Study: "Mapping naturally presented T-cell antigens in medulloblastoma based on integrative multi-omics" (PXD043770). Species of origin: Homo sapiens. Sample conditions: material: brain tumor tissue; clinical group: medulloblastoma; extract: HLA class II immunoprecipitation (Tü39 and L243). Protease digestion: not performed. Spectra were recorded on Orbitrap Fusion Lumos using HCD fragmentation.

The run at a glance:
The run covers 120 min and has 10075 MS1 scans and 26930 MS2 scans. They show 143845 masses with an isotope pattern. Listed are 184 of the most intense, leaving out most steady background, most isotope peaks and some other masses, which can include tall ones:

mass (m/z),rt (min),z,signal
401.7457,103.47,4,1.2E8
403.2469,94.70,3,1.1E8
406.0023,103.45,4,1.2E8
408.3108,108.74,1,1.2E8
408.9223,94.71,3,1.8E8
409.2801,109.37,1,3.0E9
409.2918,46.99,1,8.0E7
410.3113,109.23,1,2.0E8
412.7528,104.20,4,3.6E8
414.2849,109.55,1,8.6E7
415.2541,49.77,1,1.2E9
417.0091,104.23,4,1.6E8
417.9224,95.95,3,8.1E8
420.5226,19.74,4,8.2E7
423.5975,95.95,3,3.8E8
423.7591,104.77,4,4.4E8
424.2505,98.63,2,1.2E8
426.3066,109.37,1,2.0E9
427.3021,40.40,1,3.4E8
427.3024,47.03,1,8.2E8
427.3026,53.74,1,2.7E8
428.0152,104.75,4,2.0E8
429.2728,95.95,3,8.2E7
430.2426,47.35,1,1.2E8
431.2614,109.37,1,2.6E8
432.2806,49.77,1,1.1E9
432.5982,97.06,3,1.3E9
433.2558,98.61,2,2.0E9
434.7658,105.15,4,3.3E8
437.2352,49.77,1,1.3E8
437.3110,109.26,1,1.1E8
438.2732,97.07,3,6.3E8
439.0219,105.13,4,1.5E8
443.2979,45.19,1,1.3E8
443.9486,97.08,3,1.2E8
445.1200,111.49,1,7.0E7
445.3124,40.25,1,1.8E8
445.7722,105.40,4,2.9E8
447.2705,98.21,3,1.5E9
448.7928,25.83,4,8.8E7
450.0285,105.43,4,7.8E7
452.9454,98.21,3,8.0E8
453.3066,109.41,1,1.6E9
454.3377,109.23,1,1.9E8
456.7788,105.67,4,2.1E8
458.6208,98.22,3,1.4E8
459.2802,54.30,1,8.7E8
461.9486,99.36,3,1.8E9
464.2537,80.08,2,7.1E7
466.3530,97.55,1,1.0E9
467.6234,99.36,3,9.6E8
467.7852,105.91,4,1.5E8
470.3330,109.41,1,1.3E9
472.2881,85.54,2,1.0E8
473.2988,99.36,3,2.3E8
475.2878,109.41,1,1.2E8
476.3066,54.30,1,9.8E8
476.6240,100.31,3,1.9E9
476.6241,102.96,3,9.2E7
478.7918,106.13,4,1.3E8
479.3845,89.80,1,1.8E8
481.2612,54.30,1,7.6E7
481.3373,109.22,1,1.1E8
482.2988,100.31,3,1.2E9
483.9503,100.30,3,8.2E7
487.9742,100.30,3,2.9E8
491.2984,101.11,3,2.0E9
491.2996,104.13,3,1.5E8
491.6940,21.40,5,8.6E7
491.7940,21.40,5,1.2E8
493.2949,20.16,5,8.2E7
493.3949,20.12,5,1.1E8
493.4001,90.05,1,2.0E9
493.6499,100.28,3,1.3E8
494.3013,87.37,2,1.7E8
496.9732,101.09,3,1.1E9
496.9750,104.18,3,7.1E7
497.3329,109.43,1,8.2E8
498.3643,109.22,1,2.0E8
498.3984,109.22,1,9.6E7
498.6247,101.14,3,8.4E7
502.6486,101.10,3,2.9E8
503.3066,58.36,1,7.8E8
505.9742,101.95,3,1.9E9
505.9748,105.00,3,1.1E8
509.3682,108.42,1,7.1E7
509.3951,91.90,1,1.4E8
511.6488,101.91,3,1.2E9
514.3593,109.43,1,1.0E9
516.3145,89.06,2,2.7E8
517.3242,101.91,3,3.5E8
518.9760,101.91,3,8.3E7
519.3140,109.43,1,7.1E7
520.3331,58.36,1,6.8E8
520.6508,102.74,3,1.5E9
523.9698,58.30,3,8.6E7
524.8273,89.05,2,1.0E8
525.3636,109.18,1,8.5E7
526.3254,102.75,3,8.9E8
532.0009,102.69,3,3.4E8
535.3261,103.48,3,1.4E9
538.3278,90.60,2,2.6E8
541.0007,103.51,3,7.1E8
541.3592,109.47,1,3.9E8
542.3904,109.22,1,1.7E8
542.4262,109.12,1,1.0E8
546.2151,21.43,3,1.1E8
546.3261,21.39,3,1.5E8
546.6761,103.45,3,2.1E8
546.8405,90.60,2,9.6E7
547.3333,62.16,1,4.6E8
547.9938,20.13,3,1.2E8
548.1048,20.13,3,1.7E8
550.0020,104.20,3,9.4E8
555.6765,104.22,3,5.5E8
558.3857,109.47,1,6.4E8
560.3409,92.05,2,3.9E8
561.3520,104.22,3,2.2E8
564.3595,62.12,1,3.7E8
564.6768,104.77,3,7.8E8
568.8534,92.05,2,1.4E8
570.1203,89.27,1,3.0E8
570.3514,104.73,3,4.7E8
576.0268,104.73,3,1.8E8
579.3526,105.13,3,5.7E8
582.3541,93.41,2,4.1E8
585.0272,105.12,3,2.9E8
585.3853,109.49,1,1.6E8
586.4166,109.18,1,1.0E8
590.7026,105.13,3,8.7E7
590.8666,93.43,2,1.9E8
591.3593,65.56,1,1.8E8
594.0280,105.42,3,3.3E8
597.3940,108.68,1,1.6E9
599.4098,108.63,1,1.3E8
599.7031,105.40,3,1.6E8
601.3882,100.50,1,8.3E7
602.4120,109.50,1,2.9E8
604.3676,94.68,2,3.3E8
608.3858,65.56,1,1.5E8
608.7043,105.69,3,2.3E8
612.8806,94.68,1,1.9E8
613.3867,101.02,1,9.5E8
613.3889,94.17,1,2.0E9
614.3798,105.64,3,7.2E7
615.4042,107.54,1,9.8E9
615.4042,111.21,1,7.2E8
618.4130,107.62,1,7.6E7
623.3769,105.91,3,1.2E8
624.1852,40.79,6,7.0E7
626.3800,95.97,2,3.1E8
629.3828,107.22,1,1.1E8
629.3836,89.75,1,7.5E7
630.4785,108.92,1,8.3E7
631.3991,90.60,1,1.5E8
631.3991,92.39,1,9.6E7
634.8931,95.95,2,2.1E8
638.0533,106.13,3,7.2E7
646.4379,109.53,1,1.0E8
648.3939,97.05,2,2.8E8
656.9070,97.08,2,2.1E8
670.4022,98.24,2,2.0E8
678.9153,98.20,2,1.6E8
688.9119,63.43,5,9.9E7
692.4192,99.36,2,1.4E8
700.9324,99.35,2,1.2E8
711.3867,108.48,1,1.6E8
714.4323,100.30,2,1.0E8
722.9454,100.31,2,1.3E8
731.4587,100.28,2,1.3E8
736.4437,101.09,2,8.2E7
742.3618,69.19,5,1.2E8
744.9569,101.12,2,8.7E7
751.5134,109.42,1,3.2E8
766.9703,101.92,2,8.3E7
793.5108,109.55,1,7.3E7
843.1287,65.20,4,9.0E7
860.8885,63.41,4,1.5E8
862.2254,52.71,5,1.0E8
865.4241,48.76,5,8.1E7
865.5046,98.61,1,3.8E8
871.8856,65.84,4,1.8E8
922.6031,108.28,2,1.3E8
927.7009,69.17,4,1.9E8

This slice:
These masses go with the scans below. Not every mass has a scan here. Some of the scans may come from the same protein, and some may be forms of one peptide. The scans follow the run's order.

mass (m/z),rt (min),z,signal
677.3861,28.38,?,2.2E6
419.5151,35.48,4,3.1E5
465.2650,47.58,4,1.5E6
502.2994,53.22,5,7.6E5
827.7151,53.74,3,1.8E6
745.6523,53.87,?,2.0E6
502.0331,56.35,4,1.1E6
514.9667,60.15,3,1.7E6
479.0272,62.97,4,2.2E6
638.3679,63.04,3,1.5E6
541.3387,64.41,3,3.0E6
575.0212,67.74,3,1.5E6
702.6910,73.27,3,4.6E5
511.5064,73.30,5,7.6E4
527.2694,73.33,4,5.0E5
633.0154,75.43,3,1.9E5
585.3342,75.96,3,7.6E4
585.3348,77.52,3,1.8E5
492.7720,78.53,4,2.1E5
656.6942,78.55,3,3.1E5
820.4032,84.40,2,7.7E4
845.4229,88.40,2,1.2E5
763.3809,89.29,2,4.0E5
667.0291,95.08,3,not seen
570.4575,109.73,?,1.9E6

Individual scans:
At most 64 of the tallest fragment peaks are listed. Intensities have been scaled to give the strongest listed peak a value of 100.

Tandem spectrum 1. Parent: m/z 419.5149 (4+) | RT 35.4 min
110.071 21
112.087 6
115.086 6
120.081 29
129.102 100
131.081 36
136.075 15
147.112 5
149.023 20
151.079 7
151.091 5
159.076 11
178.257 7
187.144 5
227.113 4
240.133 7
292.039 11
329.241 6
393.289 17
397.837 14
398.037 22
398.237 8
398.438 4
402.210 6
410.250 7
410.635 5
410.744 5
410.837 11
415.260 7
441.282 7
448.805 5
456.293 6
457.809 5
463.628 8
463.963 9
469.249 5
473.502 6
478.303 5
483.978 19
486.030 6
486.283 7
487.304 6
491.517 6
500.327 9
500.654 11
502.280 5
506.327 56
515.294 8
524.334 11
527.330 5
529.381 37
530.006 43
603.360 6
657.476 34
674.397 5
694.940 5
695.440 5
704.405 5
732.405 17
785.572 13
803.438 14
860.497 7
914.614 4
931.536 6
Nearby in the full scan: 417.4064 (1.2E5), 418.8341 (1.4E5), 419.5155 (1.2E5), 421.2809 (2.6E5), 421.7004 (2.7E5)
What each peak is: 147.112 y1+, 529.381 y4+, 657.476 y5+, 329.241 y5++, 785.572 y6+, 393.289 y6++, 914.614 y7+, 457.809 y7++, 506.327 y12+++, 530.006 y13+++, 159.076 b2+, 402.210 b4+, 515.294 b5+, 129.102 y1-H2O+, 448.805 y7-H2O++, 131.081 a2+, 415.260 precursor-NH3++++, 456.293 SRIV internal, 112.087 imm(R-NH3), 120.081 imm(F)
Top hit: SASRIVFEKKLRIK (confidence 99%)

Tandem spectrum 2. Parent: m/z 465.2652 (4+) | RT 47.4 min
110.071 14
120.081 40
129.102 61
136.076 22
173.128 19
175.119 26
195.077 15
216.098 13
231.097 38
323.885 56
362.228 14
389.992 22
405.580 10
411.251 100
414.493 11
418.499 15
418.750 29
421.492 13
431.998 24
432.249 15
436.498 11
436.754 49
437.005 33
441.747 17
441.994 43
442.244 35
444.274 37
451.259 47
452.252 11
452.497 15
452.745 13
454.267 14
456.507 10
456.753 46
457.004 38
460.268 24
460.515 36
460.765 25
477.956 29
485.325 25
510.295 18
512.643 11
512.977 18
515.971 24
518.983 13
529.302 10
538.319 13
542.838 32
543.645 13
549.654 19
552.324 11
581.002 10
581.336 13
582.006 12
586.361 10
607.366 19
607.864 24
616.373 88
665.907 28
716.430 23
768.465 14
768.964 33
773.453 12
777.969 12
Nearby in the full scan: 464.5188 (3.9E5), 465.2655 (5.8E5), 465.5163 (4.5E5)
What each peak is: 175.119 y1+, 485.325 y8++, 323.885 y8+++, 542.838 y9++, 362.228 y9+++, 616.373 y10++, 411.251 y10+++, 665.907 y11++, 444.274 y11+++, 716.430 y12++, 477.956 y12+++, 773.453 y13++, 515.971 y13+++, 549.654 y14+++, 582.006 y15+++, 436.754 y15++++, 607.366 y10-H2O++, 607.864 y10-NH3++, 195.077 b2-NH3+, 460.765 precursor-H2O++++, 216.098 TN internal, 120.081 imm(F), 437.005 y15++++ iso1
Top hit: NPTNTVFDAKRLIGRR (confidence 99%)

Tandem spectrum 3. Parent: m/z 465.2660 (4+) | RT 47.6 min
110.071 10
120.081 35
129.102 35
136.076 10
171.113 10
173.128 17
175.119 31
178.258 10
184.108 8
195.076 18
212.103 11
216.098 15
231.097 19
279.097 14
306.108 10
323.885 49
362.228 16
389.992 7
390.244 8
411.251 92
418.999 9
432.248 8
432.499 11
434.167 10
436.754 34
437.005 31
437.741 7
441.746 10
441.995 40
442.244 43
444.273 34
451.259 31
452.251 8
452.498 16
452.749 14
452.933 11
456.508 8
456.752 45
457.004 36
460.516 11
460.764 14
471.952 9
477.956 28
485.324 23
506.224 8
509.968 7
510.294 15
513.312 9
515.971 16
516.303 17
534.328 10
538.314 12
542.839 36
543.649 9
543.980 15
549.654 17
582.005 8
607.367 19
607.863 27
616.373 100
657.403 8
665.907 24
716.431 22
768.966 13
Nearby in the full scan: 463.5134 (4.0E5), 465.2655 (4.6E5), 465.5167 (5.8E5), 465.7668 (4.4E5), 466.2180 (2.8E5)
The same precursor as scan 2 and at about the same time. The peaks in common include that scan's y11++, y11+++, y12++, y12+++, y13+++, y14+++, y15+++ and y15++++.
What each peak is: 175.119 y1+, 485.324 y8++, 323.885 y8+++, 542.839 y9++, 362.228 y9+++, 616.373 y10++, 411.251 y10+++, 665.907 y11++, 444.273 y11+++, 716.431 y12++, 477.956 y12+++, 515.971 y13+++, 549.654 y14+++, 582.005 y15+++, 436.754 y15++++, 212.103 b2+, 534.328 y9-NH3++, 607.367 y10-H2O++, 607.863 y10-NH3++, 195.076 b2-NH3+, 184.108 a2+, 460.764 precursor-H2O++++, 171.113 IG internal, 216.098 TN internal, 120.081 imm(F), 437.005 y15++++ iso1, 516.303 y13+++ iso1
Top hit: NPTNTVFDAKRLIGRR (confidence 99%)

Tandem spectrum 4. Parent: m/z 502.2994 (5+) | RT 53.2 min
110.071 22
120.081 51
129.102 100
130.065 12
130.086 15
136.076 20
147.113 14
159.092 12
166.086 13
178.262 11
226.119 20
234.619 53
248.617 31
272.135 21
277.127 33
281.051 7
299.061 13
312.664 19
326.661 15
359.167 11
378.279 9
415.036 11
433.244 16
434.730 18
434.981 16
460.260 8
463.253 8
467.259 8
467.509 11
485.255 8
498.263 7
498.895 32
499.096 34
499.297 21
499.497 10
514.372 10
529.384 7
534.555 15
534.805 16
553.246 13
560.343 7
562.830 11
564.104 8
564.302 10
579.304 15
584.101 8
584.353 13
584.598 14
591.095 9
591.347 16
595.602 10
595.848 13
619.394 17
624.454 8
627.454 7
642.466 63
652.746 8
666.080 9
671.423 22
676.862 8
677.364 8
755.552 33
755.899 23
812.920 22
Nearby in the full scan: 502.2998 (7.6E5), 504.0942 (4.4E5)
What each peak is: 147.113 y1+, 529.384 y4+, 642.466 y5+, 755.552 y6+, 378.279 y6++, 619.394 y16+++, 671.423 y18+++, 272.135 b2+, 359.167 b3+, 248.617 b4++, 553.246 b5+, 277.127 b5++, 326.661 b6++, 676.862 b12++, 485.255 b13+++, 755.899 b14++, 812.920 b15++, 129.102 y1-H2O+, 130.086 y1-NH3+, 498.895 precursor-NH3^5, 110.071 imm(H), 120.081 imm(F), 499.096 precursor-NH3^5 iso1, 499.297 precursor-NH3^5 iso2, 499.497 precursor-NH3^5 iso3, 677.364 b12++ iso1
Top hit: RDSHGVAQVRFVTGNKILRILK (confidence 99%)

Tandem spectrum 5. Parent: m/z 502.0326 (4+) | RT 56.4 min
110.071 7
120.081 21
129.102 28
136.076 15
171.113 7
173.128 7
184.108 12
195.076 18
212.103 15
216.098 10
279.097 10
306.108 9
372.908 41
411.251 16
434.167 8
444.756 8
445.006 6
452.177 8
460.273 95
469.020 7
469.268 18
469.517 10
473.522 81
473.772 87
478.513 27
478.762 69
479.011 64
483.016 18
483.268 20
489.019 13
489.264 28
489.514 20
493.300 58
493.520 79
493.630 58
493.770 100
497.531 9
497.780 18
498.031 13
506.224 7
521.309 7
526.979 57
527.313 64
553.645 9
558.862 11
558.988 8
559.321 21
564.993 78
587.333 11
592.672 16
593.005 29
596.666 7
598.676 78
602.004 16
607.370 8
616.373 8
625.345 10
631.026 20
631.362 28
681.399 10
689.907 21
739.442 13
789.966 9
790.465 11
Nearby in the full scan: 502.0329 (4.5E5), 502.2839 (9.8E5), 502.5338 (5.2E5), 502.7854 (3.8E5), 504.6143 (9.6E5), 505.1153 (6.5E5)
Compared with scan 3, the neutral mass is about 147.07 Da heavier. Shared peaks include scan 3's b2+. Moved by the same mass, divided by the ion's charge: that scan's y8++ to 558.862 (y9++ here), y8+++ to 372.908 (y9+++ here), y9++ to 616.373 (y10++ here), y9+++ to 411.251 (y10+++ here), y10++ to 689.907 (y11++ here).
What each peak is: 558.862 y9++, 372.908 y9+++, 616.373 y10++, 411.251 y10+++, 689.907 y11++, 460.273 y11+++, 739.442 y12++, 493.300 y12+++, 789.966 y13++, 526.979 y13+++, 564.993 y14+++, 598.676 y15+++, 631.026 y16+++, 473.522 y16++++, 212.103 b2+, 631.362 y5-NH3+, 607.370 y10-H2O++, 681.399 y11-NH3++, 195.076 b2-NH3+, 184.108 a2+, 497.531 precursor-H2O++++, 497.780 precursor-NH3++++, 120.081 imm(F), 473.772 y16++++ iso1, 493.630 y12+++ iso1, 498.031 precursor-NH3++++ iso1, 527.313 y13+++ iso1, 790.465 y13++ iso1
Top hit: NPTNTVFDAKRLIGRRF (confidence 99%)

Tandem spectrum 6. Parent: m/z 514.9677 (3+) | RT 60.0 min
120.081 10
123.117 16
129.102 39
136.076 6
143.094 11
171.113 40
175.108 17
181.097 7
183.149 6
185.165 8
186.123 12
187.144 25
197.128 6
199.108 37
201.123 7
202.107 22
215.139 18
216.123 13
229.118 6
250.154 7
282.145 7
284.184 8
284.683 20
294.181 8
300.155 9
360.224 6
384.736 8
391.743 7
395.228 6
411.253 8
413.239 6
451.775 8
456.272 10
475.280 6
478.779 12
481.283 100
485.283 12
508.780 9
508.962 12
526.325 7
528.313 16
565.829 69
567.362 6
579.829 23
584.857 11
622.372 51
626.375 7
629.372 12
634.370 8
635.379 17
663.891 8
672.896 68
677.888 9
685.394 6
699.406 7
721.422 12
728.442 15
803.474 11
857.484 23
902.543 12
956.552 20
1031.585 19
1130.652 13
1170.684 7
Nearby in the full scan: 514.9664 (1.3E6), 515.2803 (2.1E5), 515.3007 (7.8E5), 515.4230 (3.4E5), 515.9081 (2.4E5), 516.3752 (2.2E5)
What each peak is: 175.108 y2+, 360.224 y4+, 803.474 y8+, 902.543 y9+, 451.775 y9++, 1031.585 y10+, 1130.652 y11+, 565.829 y11++, 622.372 y12++, 672.896 y13++, 721.422 y14++, 481.283 y14+++, 199.108 b2+, 300.155 b3+, 413.239 b4+, 663.891 y13-H2O++, 181.097 b2-H2O+, 282.145 b3-H2O+, 395.228 b4-H2O+, 171.113 a2+, 508.962 precursor-H2O+++, 186.123 GK internal, 187.144 TL-CO internal, 197.128 TL-H2O internal, 201.123 SL internal, 215.139 TL internal, 229.118 VE internal
Top hit: TPTLVEVSRSLGKVG (confidence 99%)

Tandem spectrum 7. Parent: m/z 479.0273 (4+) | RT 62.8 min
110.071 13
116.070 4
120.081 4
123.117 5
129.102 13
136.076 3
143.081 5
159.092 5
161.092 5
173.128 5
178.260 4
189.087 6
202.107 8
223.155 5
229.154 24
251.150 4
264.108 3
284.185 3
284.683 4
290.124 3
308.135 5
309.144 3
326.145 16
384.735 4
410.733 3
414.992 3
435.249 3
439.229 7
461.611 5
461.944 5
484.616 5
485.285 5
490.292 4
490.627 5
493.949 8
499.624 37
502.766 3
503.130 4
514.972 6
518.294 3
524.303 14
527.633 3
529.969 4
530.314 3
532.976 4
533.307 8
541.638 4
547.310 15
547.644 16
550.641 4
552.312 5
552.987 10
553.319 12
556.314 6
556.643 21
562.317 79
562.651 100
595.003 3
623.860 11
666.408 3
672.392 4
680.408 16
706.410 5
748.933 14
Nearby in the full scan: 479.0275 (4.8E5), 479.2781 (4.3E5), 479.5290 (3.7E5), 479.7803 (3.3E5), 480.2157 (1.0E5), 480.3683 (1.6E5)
What each peak is: 229.154 y2+, 189.087 b2+, 326.145 b3+, 439.229 b4+, 552.312 b5+, 524.303 b13+++, 562.317 b14+++, 308.135 b3-H2O+, 623.860 b10-NH3++, 161.092 a2+, 110.071 imm(H), 159.092 imm(W), 562.651 b14+++ iso1
Top hit: STHILQWLKRVHANPL (confidence 90%)

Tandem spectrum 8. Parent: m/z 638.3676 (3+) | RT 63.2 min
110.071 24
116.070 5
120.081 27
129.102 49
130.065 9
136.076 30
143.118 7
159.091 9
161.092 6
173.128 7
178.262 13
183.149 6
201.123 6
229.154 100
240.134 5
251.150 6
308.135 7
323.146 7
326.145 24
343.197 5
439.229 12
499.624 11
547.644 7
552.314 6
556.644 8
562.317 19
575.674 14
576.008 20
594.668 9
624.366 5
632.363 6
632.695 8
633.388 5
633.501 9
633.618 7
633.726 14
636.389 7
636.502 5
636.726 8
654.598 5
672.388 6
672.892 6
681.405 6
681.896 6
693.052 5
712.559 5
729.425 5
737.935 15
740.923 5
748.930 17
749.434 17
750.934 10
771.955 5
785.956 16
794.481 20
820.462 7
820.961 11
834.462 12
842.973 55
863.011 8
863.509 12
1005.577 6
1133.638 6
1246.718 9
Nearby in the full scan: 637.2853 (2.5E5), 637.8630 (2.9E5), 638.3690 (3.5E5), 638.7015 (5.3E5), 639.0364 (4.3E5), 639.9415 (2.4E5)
Same neutral mass as scan 7, at another charge and at about the same time. Shared peaks include scan 7's b3+, b4+, b5+ and y2+.
What each peak is: 229.154 y2+, 343.197 y3+, 737.935 y12++, 794.481 y13++, 863.011 y14++, 575.674 y14+++, 326.145 b3+, 439.229 b4+, 552.314 b5+, 785.956 b13++, 842.973 b14++, 729.425 y12-NH3++, 308.135 b3-H2O+, 672.892 b11-H2O++, 834.462 b14-NH3++, 161.092 a2+, 632.695 precursor-NH3+++, 251.150 HI internal, 323.146 HAN internal, 110.071 imm(H), 159.091 imm(W), 576.008 y14+++ iso1, 863.509 y14++ iso1
Top hit: STHILQWLKRVHANPL (confidence 99%)

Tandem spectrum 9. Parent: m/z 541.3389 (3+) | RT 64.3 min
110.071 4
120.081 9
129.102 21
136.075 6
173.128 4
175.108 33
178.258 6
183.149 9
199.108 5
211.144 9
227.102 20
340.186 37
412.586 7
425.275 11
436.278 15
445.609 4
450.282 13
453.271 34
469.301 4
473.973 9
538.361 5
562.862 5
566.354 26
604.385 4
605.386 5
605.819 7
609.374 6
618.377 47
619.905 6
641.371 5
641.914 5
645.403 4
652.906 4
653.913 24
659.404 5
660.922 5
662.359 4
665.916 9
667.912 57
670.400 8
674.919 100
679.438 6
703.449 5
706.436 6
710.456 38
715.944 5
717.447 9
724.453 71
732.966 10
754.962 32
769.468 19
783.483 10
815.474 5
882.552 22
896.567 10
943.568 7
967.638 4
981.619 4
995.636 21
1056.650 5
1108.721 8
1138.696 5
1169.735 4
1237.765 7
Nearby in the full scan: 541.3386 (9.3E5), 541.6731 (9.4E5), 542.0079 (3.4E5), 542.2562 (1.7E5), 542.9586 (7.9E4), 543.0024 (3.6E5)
What each peak is: 175.108 y2+, 815.474 y8+, 943.568 y9+, 1056.650 y10+, 1169.735 y11+, 641.914 y12++, 706.436 y13++, 754.962 y14++, 211.144 b2+, 340.186 b3+, 453.271 b4+, 566.354 b5+, 679.438 b6+, 674.919 b12++, 724.453 b13++, 665.916 b12-H2O++, 715.944 b13-NH3++, 183.149 a2+, 425.275 a4+, 538.361 a5+, 199.108 PE-CO internal, 227.102 PE internal, 469.301 EIII internal
Top hit: IPEIIIKVRGTQVVG (confidence 99%)

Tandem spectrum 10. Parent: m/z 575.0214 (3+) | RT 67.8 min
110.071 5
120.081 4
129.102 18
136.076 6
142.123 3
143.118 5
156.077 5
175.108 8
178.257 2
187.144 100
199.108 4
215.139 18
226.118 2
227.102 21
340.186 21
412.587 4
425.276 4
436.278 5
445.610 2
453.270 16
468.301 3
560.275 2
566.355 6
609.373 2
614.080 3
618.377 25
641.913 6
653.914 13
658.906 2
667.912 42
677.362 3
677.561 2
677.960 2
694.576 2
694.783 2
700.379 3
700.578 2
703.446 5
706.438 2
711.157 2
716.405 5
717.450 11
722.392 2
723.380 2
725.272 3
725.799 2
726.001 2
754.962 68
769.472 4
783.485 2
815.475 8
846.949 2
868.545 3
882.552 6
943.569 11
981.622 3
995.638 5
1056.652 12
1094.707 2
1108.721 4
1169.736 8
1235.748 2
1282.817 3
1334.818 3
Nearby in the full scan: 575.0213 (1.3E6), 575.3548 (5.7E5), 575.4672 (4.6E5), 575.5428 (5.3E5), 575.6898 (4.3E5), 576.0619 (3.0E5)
Compared with scan 9, the neutral mass is about 101.05 Da heavier. The peaks in common include scan 9's y2+, y8+, y9+, y10+, y11+, y12++, y13++ and y14++.
What each peak is: 175.108 y2+, 716.405 y7+, 815.475 y8+, 943.569 y9+, 1056.652 y10+, 1169.736 y11+, 1282.817 y12+, 641.913 y12++, 706.438 y13++, 754.962 y14++, 215.139 b2+, 187.144 a2+, 199.108 PE-CO internal, 227.102 PE internal, 340.186 IPE internal, 453.270 IPEI internal, 566.355 PEIII internal
Top hit: TIPEIIIKVRGTQVVG (confidence 99%)

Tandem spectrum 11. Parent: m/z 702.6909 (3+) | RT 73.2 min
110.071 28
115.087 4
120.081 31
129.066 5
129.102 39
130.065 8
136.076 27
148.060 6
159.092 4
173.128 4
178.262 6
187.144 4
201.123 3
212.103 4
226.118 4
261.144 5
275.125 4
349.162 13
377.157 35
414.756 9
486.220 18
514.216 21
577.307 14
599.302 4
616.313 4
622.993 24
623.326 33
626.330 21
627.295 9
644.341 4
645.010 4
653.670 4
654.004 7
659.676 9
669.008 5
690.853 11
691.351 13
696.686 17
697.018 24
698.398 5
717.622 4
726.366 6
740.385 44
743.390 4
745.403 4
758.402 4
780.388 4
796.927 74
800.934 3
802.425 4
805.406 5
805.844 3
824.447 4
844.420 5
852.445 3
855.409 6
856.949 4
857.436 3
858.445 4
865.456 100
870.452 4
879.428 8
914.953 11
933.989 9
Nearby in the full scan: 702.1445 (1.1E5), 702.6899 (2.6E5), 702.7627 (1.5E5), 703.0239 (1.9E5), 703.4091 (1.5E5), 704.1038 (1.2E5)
What each peak is: 148.060 y1+, 261.144 y2+, 414.756 y7++, 626.330 y10++, 690.853 y11++, 740.385 y12++, 796.927 y13++, 865.456 y14++, 577.307 y14+++, 933.989 y15++, 622.993 y15+++, 377.157 b3+, 514.216 b4+, 627.295 b5+, 726.366 b6+, 855.409 b7+, 856.949 y14-NH3++, 879.428 b14-NH3++, 914.953 b15-NH3++, 212.103 a2+, 349.162 a3+, 486.220 a4+, 599.302 a5+, 696.686 precursor-H2O+++, 697.018 precursor-NH3+++, 275.125 HH internal, 110.071 imm(H), 136.076 imm(Y), 623.326 y15+++ iso1, 691.351 y11++ iso1
Top hit: (pyro)-QQHHLVEYMERRLAALE (confidence 99%)

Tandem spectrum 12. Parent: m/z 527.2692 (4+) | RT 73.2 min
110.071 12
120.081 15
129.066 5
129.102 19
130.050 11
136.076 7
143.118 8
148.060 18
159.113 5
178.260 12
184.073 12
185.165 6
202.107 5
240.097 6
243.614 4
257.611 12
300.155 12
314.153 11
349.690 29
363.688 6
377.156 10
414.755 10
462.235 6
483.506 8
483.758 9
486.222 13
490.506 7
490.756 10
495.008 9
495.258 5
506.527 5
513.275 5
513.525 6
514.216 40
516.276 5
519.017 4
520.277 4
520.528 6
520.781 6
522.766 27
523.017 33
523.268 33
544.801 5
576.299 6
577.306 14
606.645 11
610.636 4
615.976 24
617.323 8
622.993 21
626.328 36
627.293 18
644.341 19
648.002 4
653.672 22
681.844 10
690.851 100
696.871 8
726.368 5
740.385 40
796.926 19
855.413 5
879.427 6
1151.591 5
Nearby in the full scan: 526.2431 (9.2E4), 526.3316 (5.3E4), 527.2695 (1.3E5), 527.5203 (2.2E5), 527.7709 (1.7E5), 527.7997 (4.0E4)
Same neutral mass as scan 11, in a different charge state and at about the same time. The peaks in common include that scan's y1+, y7++, y10++, y11++, y12++, y13++, y14+++ and y15+++.
What each peak is: 148.060 y1+, 414.755 y7++, 544.801 y9++, 626.328 y10++, 690.851 y11++, 740.385 y12++, 796.926 y13++, 577.306 y14+++, 622.993 y15+++, 240.097 b2+, 377.156 b3+, 514.216 b4+, 257.611 b4++, 627.293 b5+, 314.153 b5++, 726.368 b6+, 363.688 b6++, 855.413 b7+, 615.976 b15+++, 653.672 b16+++, 130.050 y1-H2O+, 617.323 y10-H2O++, 681.844 y11-H2O++, 879.427 b14-NH3++, 486.222 a4+, 522.766 precursor-H2O++++, 523.017 precursor-NH3++++, 110.071 imm(H), 136.076 imm(Y), 523.268 precursor-NH3++++ iso1
Top hit: (pyro)-QQHHLVEYMERRLAALE (confidence 99%)

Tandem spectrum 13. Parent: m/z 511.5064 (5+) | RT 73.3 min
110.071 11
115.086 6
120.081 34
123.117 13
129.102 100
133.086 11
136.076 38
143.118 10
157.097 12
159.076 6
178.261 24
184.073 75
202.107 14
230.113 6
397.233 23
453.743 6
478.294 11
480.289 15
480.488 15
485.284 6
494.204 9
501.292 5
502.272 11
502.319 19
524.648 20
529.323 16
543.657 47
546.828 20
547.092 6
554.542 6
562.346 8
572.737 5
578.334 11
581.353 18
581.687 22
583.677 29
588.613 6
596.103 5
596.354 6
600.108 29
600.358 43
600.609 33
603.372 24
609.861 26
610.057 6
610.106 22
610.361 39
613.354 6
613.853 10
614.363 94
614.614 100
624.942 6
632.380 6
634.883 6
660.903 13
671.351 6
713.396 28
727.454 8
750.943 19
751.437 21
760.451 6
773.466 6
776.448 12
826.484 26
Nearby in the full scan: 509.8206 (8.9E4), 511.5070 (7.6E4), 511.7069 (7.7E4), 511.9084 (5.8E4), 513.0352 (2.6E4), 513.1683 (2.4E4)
What each peak is: 713.396 y6+, 826.484 y7+, 773.466 y13++, 480.289 y20^5, 157.097 b2+, 129.102 a2+, 110.071 imm(H), 120.081 imm(F), 480.488 y20^5 iso1
Top hit: VGPDRLEKLKNVIHKIFSKFGK (confidence 60%)

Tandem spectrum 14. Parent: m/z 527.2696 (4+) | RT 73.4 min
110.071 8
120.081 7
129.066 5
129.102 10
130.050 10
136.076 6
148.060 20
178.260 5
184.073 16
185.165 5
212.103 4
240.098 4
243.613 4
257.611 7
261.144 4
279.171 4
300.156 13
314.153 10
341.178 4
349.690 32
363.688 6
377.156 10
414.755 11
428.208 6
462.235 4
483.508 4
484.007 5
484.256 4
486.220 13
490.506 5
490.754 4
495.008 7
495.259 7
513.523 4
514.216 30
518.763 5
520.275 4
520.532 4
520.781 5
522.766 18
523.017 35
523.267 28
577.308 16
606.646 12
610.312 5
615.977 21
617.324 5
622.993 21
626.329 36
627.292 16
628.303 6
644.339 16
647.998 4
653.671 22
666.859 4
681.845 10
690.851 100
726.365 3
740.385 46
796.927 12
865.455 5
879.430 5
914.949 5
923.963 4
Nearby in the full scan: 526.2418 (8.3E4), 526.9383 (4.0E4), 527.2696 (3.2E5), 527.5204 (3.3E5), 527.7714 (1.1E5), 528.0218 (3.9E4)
Same neutral mass as scan 11, in a different charge state and at about the same time. The peaks in common include that scan's y7++, y10++, y11++, y12++, y13++, y14++, y14+++ and y15+++.
What each peak is: 148.060 y1+, 261.144 y2+, 414.755 y7++, 626.329 y10++, 690.851 y11++, 740.385 y12++, 796.927 y13++, 865.455 y14++, 577.308 y14+++, 622.993 y15+++, 240.098 b2+, 377.156 b3+, 514.216 b4+, 257.611 b4++, 314.153 b5++, 726.365 b6+, 363.688 b6++, 428.208 b7++, 615.977 b15+++, 653.671 b16+++, 130.050 y1-H2O+, 617.324 y10-H2O++, 681.845 y11-H2O++, 879.430 b14-NH3++, 914.949 b15-NH3++, 212.103 a2+, 486.220 a4+, 522.766 precursor-H2O++++, 523.017 precursor-NH3++++, 110.071 imm(H), 136.076 imm(Y), 523.267 precursor-NH3++++ iso1
Top hit: (pyro)-QQHHLVEYMERRLAALE (confidence 99%)

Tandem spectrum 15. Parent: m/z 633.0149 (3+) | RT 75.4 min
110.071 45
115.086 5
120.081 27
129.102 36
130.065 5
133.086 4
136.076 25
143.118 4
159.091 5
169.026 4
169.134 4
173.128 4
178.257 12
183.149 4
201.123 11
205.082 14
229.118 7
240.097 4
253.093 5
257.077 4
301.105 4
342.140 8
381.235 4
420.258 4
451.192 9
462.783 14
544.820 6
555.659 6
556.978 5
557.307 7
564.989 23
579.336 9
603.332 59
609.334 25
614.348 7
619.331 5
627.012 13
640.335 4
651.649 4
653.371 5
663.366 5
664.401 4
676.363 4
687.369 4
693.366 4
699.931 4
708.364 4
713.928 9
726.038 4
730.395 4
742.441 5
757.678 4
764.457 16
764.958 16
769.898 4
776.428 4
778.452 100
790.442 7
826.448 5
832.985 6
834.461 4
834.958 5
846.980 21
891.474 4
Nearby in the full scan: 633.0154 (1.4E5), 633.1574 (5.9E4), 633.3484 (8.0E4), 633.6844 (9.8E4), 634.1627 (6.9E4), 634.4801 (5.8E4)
What each peak is: 205.082 y2+, 342.140 y3+, 834.958 y14++, 556.978 y14+++, 229.118 b2+, 713.928 b12++, 778.452 b13++, 846.980 b14++, 826.448 y14-NH3++, 201.123 a2+, 627.012 precursor-H2O+++, 110.071 imm(H), 136.076 imm(Y)
Top hit: VEYIRALQRLLAEHDA (confidence 90%)

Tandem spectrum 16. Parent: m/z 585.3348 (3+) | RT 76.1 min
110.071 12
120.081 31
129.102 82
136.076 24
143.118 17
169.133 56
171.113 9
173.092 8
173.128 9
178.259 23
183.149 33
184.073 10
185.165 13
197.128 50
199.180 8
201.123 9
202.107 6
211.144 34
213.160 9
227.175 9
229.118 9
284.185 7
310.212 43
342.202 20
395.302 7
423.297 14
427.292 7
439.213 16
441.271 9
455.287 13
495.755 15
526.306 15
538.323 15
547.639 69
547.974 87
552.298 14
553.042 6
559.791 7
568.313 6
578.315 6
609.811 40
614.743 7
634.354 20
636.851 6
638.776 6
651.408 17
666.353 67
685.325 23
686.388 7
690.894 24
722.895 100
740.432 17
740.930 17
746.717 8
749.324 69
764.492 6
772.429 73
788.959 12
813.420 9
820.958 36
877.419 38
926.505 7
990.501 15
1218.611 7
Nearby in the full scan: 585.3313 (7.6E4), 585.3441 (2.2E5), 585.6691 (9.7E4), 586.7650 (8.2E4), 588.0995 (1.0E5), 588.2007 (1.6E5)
What each peak is: 173.092 y2+, 749.324 y7+, 877.419 y8+, 439.213 y8++, 990.501 y9+, 495.755 y9++, 552.298 y10++, 1218.611 y11+, 609.811 y11++, 666.353 y12++, 722.895 y13++, 772.429 y14++, 820.958 y15++, 547.639 y15+++, 211.144 b2+, 310.212 b3+, 423.297 b4+, 651.408 b6+, 764.492 b7+, 685.325 y7-CH4SO+, 813.420 y8-CH4SO+, 926.505 y9-CH4SO+, 634.354 y12-CH4SO++, 690.894 y13-CH4SO++, 740.432 y14-CH4SO++, 788.959 y15-CH4SO++, 183.149 a2+, 395.302 a4+, 169.133 PV-CO internal, 185.165 VI-CO internal, 197.128 PV internal, 199.180 IL-CO internal, 201.123 LD-CO internal, 213.160 VI internal, 227.175 IL internal, 229.118 LD internal, 342.202 ILD internal, 441.271 VILD internal, 455.287 ILDI internal, 538.323 PVILD internal, 547.974 y15+++ iso1, 740.930 y14-CH4SO++ iso1
Top hit: LPVILDIIKGEM(ox)SRPG (confidence 99%)

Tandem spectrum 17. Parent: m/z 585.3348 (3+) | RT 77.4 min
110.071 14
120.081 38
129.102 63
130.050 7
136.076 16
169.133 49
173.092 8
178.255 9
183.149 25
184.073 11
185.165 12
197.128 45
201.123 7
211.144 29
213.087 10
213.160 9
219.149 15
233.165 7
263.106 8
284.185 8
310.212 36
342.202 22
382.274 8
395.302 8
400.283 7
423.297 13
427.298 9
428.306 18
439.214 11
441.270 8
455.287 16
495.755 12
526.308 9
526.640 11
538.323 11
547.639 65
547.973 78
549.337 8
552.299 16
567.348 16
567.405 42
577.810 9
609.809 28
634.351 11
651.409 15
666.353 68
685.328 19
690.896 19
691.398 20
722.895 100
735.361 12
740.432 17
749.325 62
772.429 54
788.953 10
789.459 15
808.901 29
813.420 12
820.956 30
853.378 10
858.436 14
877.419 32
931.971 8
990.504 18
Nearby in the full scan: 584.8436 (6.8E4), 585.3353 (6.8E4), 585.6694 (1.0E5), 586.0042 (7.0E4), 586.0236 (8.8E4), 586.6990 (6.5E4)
Same precursor as scan 16. Recurring here: scan 16's y9++, y10++, y11++, y12++, y13++, y14++, y15++ and y15+++.
What each peak is: 173.092 y2+, 749.325 y7+, 877.419 y8+, 439.214 y8++, 990.504 y9+, 495.755 y9++, 552.299 y10++, 609.809 y11++, 666.353 y12++, 722.895 y13++, 772.429 y14++, 820.956 y15++, 547.639 y15+++, 211.144 b2+, 310.212 b3+, 423.297 b4+, 651.409 b6+, 685.328 y7-CH4SO+, 813.420 y8-CH4SO+, 577.810 y11-CH4SO++, 634.351 y12-CH4SO++, 690.896 y13-CH4SO++, 740.432 y14-CH4SO++, 788.953 y15-CH4SO++, 183.149 a2+, 395.302 a4+, 342.202 ILD internal, 441.270 VILD internal, 455.287 ILDI internal, 538.323 PVILD internal, 547.973 y15+++ iso1, 691.398 y13-CH4SO++ iso1, 789.459 y15-CH4SO++ iso1
Top hit: LPVILDIIKGEM(ox)SRPG (confidence 99%)

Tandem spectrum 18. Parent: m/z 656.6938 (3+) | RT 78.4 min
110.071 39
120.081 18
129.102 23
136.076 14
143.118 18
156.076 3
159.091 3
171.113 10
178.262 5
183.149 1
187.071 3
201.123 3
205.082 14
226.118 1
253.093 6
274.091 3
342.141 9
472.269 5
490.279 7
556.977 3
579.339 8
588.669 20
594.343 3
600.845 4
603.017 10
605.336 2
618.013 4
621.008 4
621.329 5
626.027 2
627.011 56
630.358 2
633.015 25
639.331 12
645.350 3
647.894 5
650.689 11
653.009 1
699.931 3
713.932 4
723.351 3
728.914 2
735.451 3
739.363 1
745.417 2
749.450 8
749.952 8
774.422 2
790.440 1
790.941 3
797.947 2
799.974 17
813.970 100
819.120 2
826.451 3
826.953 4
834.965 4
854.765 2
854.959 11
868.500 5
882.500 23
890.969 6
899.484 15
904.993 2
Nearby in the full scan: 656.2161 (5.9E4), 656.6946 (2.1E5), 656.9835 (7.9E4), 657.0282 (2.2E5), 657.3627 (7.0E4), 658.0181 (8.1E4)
Relative to scan 15, the neutral mass is about 71.04 Da heavier. The peaks in common include that scan's y2+, y3+, y14++ and y14+++. Moved by the same mass, divided by the ion's charge: scan 15's b12++ to 749.450 (b13++ here), b13++ to 813.970 (b14++ here), b14++ to 882.500 (b15++ here).
What each peak is: 205.082 y2+, 342.141 y3+, 834.965 y14++, 556.977 y14+++, 899.484 y15++, 633.015 y16+++, 171.113 b2+, 600.845 b10++, 713.932 b12++, 749.450 b13++, 813.970 b14++, 882.500 b15++, 187.071 y2-H2O+, 826.451 y14-NH3++, 890.969 y15-NH3++, 143.118 a2+, 650.689 precursor-H2O+++, 253.093 HD internal, 110.071 imm(H), 136.076 imm(Y), 749.952 b13++ iso1, 826.953 y14-NH3++ iso1
Top hit: AVEYIRALQRLLAEHDA (confidence 90%)

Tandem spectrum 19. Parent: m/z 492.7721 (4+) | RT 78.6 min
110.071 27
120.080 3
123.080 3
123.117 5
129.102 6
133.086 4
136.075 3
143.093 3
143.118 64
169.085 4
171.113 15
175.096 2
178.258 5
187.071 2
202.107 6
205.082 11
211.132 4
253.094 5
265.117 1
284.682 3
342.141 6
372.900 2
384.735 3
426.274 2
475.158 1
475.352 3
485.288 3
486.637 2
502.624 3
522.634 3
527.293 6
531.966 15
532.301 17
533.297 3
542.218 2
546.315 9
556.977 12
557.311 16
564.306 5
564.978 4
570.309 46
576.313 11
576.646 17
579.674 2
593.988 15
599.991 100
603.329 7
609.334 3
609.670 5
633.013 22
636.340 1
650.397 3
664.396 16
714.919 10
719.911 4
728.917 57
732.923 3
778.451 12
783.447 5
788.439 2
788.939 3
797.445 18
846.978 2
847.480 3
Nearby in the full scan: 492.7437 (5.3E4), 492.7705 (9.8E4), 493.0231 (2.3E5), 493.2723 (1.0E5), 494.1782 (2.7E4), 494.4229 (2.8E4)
Same neutral mass as scan 18, at another charge and at about the same time. The peaks in common include that scan's b2+, y2+, y3+, y14+++ and y16+++.
What each peak is: 205.082 y2+, 342.141 y3+, 542.218 y5+, 502.624 y13+++, 556.977 y14+++, 599.991 y15+++, 633.013 y16+++, 171.113 b2+, 187.071 y2-H2O+, 143.118 a2+, 253.094 HD internal, 110.071 imm(H), 136.075 imm(Y), 557.311 y14+++ iso1
Top hit: AVEYIRALQRLLAEHDA (confidence 99%)

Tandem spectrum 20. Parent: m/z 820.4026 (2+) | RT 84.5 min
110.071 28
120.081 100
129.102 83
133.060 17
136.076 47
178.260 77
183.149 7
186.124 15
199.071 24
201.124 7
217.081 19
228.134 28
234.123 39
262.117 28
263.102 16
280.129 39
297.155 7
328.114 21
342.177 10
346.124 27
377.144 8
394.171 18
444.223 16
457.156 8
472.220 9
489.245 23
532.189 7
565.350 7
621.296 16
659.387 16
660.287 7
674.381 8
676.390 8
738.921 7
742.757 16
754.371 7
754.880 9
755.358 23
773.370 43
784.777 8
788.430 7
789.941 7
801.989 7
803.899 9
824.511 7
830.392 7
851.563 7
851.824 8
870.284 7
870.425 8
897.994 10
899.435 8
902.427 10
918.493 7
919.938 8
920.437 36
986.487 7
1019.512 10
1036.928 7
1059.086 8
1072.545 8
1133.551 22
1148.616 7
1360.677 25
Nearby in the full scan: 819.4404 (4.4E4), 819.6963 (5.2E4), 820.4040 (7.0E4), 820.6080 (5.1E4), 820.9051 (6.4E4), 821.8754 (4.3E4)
What each peak is: 133.060 y1+, 280.129 y2+, 394.171 y3+, 621.296 y6+, 217.081 b2+, 346.124 b3+, 532.189 b5+, 660.287 b6+, 773.370 b7+, 920.437 b8+, 1019.512 b9+, 1133.551 b11+, 1360.677 b13+, 754.371 b14++, 262.117 y2-H2O+, 263.102 y2-NH3+, 377.144 y3-NH3+, 489.245 y4-H2O+, 1148.616 y11-NH3+, 199.071 b2-H2O+, 328.114 b3-H2O+, 457.156 b4-H2O+, 755.358 b7-H2O+, 902.427 b8-H2O+, 186.124 GK internal, 228.134 LN internal, 342.177 GGLN internal, 120.081 imm(F), 754.880 b14++ iso1
Top hit: (ac)-SSEEGKLFVGGLNFN (confidence 99%)

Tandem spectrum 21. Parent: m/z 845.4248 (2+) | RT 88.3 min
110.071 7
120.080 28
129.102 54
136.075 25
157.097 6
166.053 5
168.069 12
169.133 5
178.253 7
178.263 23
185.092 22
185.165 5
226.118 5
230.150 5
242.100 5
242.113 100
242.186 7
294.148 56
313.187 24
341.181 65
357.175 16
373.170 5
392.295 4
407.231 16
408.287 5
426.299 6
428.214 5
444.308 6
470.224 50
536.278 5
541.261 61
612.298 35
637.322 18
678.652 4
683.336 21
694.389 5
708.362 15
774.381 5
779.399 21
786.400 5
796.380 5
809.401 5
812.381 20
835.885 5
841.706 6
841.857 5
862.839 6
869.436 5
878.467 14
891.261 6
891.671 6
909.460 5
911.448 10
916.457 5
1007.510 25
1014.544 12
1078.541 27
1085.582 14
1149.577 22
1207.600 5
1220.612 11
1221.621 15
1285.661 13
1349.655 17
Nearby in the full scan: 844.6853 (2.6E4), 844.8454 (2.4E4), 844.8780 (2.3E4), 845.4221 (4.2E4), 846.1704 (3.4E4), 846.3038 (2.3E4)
What each peak is: 166.053 y1+, 294.148 y2+, 407.231 y3+, 536.278 y4+, 637.322 y5+, 708.362 y6+, 779.399 y7+, 878.467 y8+, 1007.510 y9+, 1078.541 y10+, 1149.577 y11+, 1220.612 y12+, 1349.655 y13+, 185.092 b2+, 242.113 b3+, 341.181 b4+, 470.224 b5+, 541.261 b6+, 612.298 b7+, 683.336 b8+, 812.381 b9+, 911.448 b10+, 230.150 y2-CH4SO+, 1014.544 y10-CH4SO+, 1085.582 y11-CH4SO+, 1285.661 y13-CH4SO+, 157.097 a2+, 313.187 a4+, 242.186 IK internal, 357.175 AGVE internal, 373.170 AATE internal, 1221.621 y12+ iso1
Top hit: (ac)-AAGVEAAAEVAATEIKM(ox) (confidence 99%)

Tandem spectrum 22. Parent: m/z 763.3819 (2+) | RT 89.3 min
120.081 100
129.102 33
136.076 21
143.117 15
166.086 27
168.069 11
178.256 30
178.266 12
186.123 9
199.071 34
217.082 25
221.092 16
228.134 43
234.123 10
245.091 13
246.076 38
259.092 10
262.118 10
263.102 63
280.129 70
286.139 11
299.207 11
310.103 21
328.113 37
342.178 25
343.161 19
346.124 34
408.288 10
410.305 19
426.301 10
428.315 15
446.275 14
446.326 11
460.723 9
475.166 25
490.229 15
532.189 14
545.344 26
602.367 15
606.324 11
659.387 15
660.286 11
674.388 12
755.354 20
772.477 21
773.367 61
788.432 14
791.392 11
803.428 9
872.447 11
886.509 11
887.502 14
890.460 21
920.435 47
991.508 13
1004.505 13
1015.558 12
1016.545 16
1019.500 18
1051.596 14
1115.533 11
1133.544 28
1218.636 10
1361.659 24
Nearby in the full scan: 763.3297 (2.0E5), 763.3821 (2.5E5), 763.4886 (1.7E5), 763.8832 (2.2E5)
Compared with scan 20, the neutral mass is about 114.04 Da lighter. The peaks in common include scan 20's b2+, b3+, b5+, b6+, b7+, b8+, b9+ and b11+. Moved by the same mass: that scan's y2+ to 166.086 (y1+ here), y3+ to 280.129 (y2+ here).
What each peak is: 166.086 y1+, 280.129 y2+, 606.324 y6+, 1051.596 y10+, 217.082 b2+, 346.124 b3+, 475.166 b4+, 532.189 b5+, 660.286 b6+, 773.367 b7+, 920.435 b8+, 460.723 b8++, 1019.500 b9+, 1133.544 b11+, 262.118 y2-H2O+, 263.102 y2-NH3+, 490.229 y5-NH3+, 199.071 b2-H2O+, 328.113 b3-H2O+, 755.354 b7-H2O+, 1115.533 b11-H2O+, 991.508 a9+, 186.123 GK internal, 228.134 LN internal, 259.092 EE internal, 299.207 GKL internal, 342.178 GGLN internal, 446.275 GKLF internal, 120.081 imm(F)
Top hit: (ac)-SSEEGKLFVGGLNF (confidence 99%)

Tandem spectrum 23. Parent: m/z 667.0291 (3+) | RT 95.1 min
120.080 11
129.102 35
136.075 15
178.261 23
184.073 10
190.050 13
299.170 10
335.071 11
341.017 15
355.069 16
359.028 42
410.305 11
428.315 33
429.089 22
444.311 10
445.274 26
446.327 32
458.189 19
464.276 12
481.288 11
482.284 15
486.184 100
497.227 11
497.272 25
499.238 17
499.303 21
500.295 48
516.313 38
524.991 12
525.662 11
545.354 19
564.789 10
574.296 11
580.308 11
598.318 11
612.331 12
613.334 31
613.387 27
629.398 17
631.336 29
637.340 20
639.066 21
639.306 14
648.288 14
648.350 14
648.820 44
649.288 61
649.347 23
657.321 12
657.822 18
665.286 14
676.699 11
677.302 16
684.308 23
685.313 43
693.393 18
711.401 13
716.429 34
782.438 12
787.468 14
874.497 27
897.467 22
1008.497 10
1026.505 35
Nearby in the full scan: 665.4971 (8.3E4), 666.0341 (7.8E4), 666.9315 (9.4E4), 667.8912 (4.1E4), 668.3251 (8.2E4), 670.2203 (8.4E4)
What each peak is: 445.274 y4+, 516.313 y5+, 629.398 y6+, 716.429 y7+, 787.468 y8+, 874.497 y9+, 497.272 b5+, 598.318 b6+, 711.401 b7+, 782.438 b8+, 897.467 b9+, 1026.505 b10+, 299.170 y3-H2O+, 580.308 b6-H2O+, 693.393 b7-H2O+, 1008.497 b10-H2O+
Top hit: SPQLATLADEVSASLAKQGL (confidence 99%)

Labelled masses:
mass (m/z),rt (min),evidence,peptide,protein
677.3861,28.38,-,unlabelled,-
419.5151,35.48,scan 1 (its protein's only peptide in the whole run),SASRIVFEKKLRIK,SERPINF1 (rests on one peptide)
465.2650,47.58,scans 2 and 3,NPTNTVFDAKRLIGRR,HSPA8
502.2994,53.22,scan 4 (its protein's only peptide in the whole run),RDSHGVAQVRFVTGNKILRILK,RPS13 (rests on one peptide)
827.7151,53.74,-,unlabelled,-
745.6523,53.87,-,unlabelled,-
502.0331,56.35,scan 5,NPTNTVFDAKRLIGRRF,HSPA8
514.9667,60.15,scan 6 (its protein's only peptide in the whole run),TPTLVEVSRSLGKVG,"ALB of Bos taurus, a contaminant (rests on one peptide)"
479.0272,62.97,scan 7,STHILQWLKRVHANPL,APOB
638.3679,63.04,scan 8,STHILQWLKRVHANPL,APOB
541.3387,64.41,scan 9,IPEIIIKVRGTQVVG,F13A1
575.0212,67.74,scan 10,TIPEIIIKVRGTQVVG,F13A1
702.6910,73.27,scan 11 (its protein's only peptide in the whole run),(pyro)-QQHHLVEYMERRLAALE,OLFML3 (rests on one peptide)
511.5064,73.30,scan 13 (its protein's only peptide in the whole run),VGPDRLEKLKNVIHKIFSKFGK (uncertain),"EIF3B, if the peptide is right (rests on one peptide)"
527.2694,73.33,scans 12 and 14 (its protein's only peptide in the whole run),(pyro)-QQHHLVEYMERRLAALE,OLFML3 (rests on one peptide)
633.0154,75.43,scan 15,VEYIRALQRLLAEHDA,ASCL2
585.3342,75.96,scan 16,LPVILDIIKGEM(ox)SRPG,PSAP
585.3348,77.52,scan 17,LPVILDIIKGEM(ox)SRPG,PSAP
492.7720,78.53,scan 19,AVEYIRALQRLLAEHDA,ASCL2
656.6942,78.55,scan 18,AVEYIRALQRLLAEHDA,ASCL2
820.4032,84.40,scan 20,(ac)-SSEEGKLFVGGLNFN,RBM3
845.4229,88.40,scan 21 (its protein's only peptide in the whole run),(ac)-AAGVEAAAEVAATEIKM(ox),HNRNPM (rests on one peptide)
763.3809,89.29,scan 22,(ac)-SSEEGKLFVGGLNF,RBM3
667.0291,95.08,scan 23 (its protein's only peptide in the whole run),SPQLATLADEVSASLAKQGL,MAPT (rests on one peptide)
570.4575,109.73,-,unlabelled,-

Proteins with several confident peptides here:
- Scans 2, 3 and 5: 2 peptides of Heat shock cognate 71 kDa protein (HSPA8, P11142). These scans cover residues 62-78 of its 646 residues.
- Scans 9 and 10: 2 peptides of Coagulation factor XIII A chain (F13A1, P00488). These scans cover residues 629-644 of its 732 residues.
- Scans 15, 18 and 19: 2 peptides of Achaete-scute homolog 2 (ASCL2, Q99929). These scans cover residues 95-111 of its 193 residues.
- Scans 20 and 22: 2 peptides of RNA-binding protein 3 (RBM3, P98179). These scans cover residues 2-16 of its 157 residues.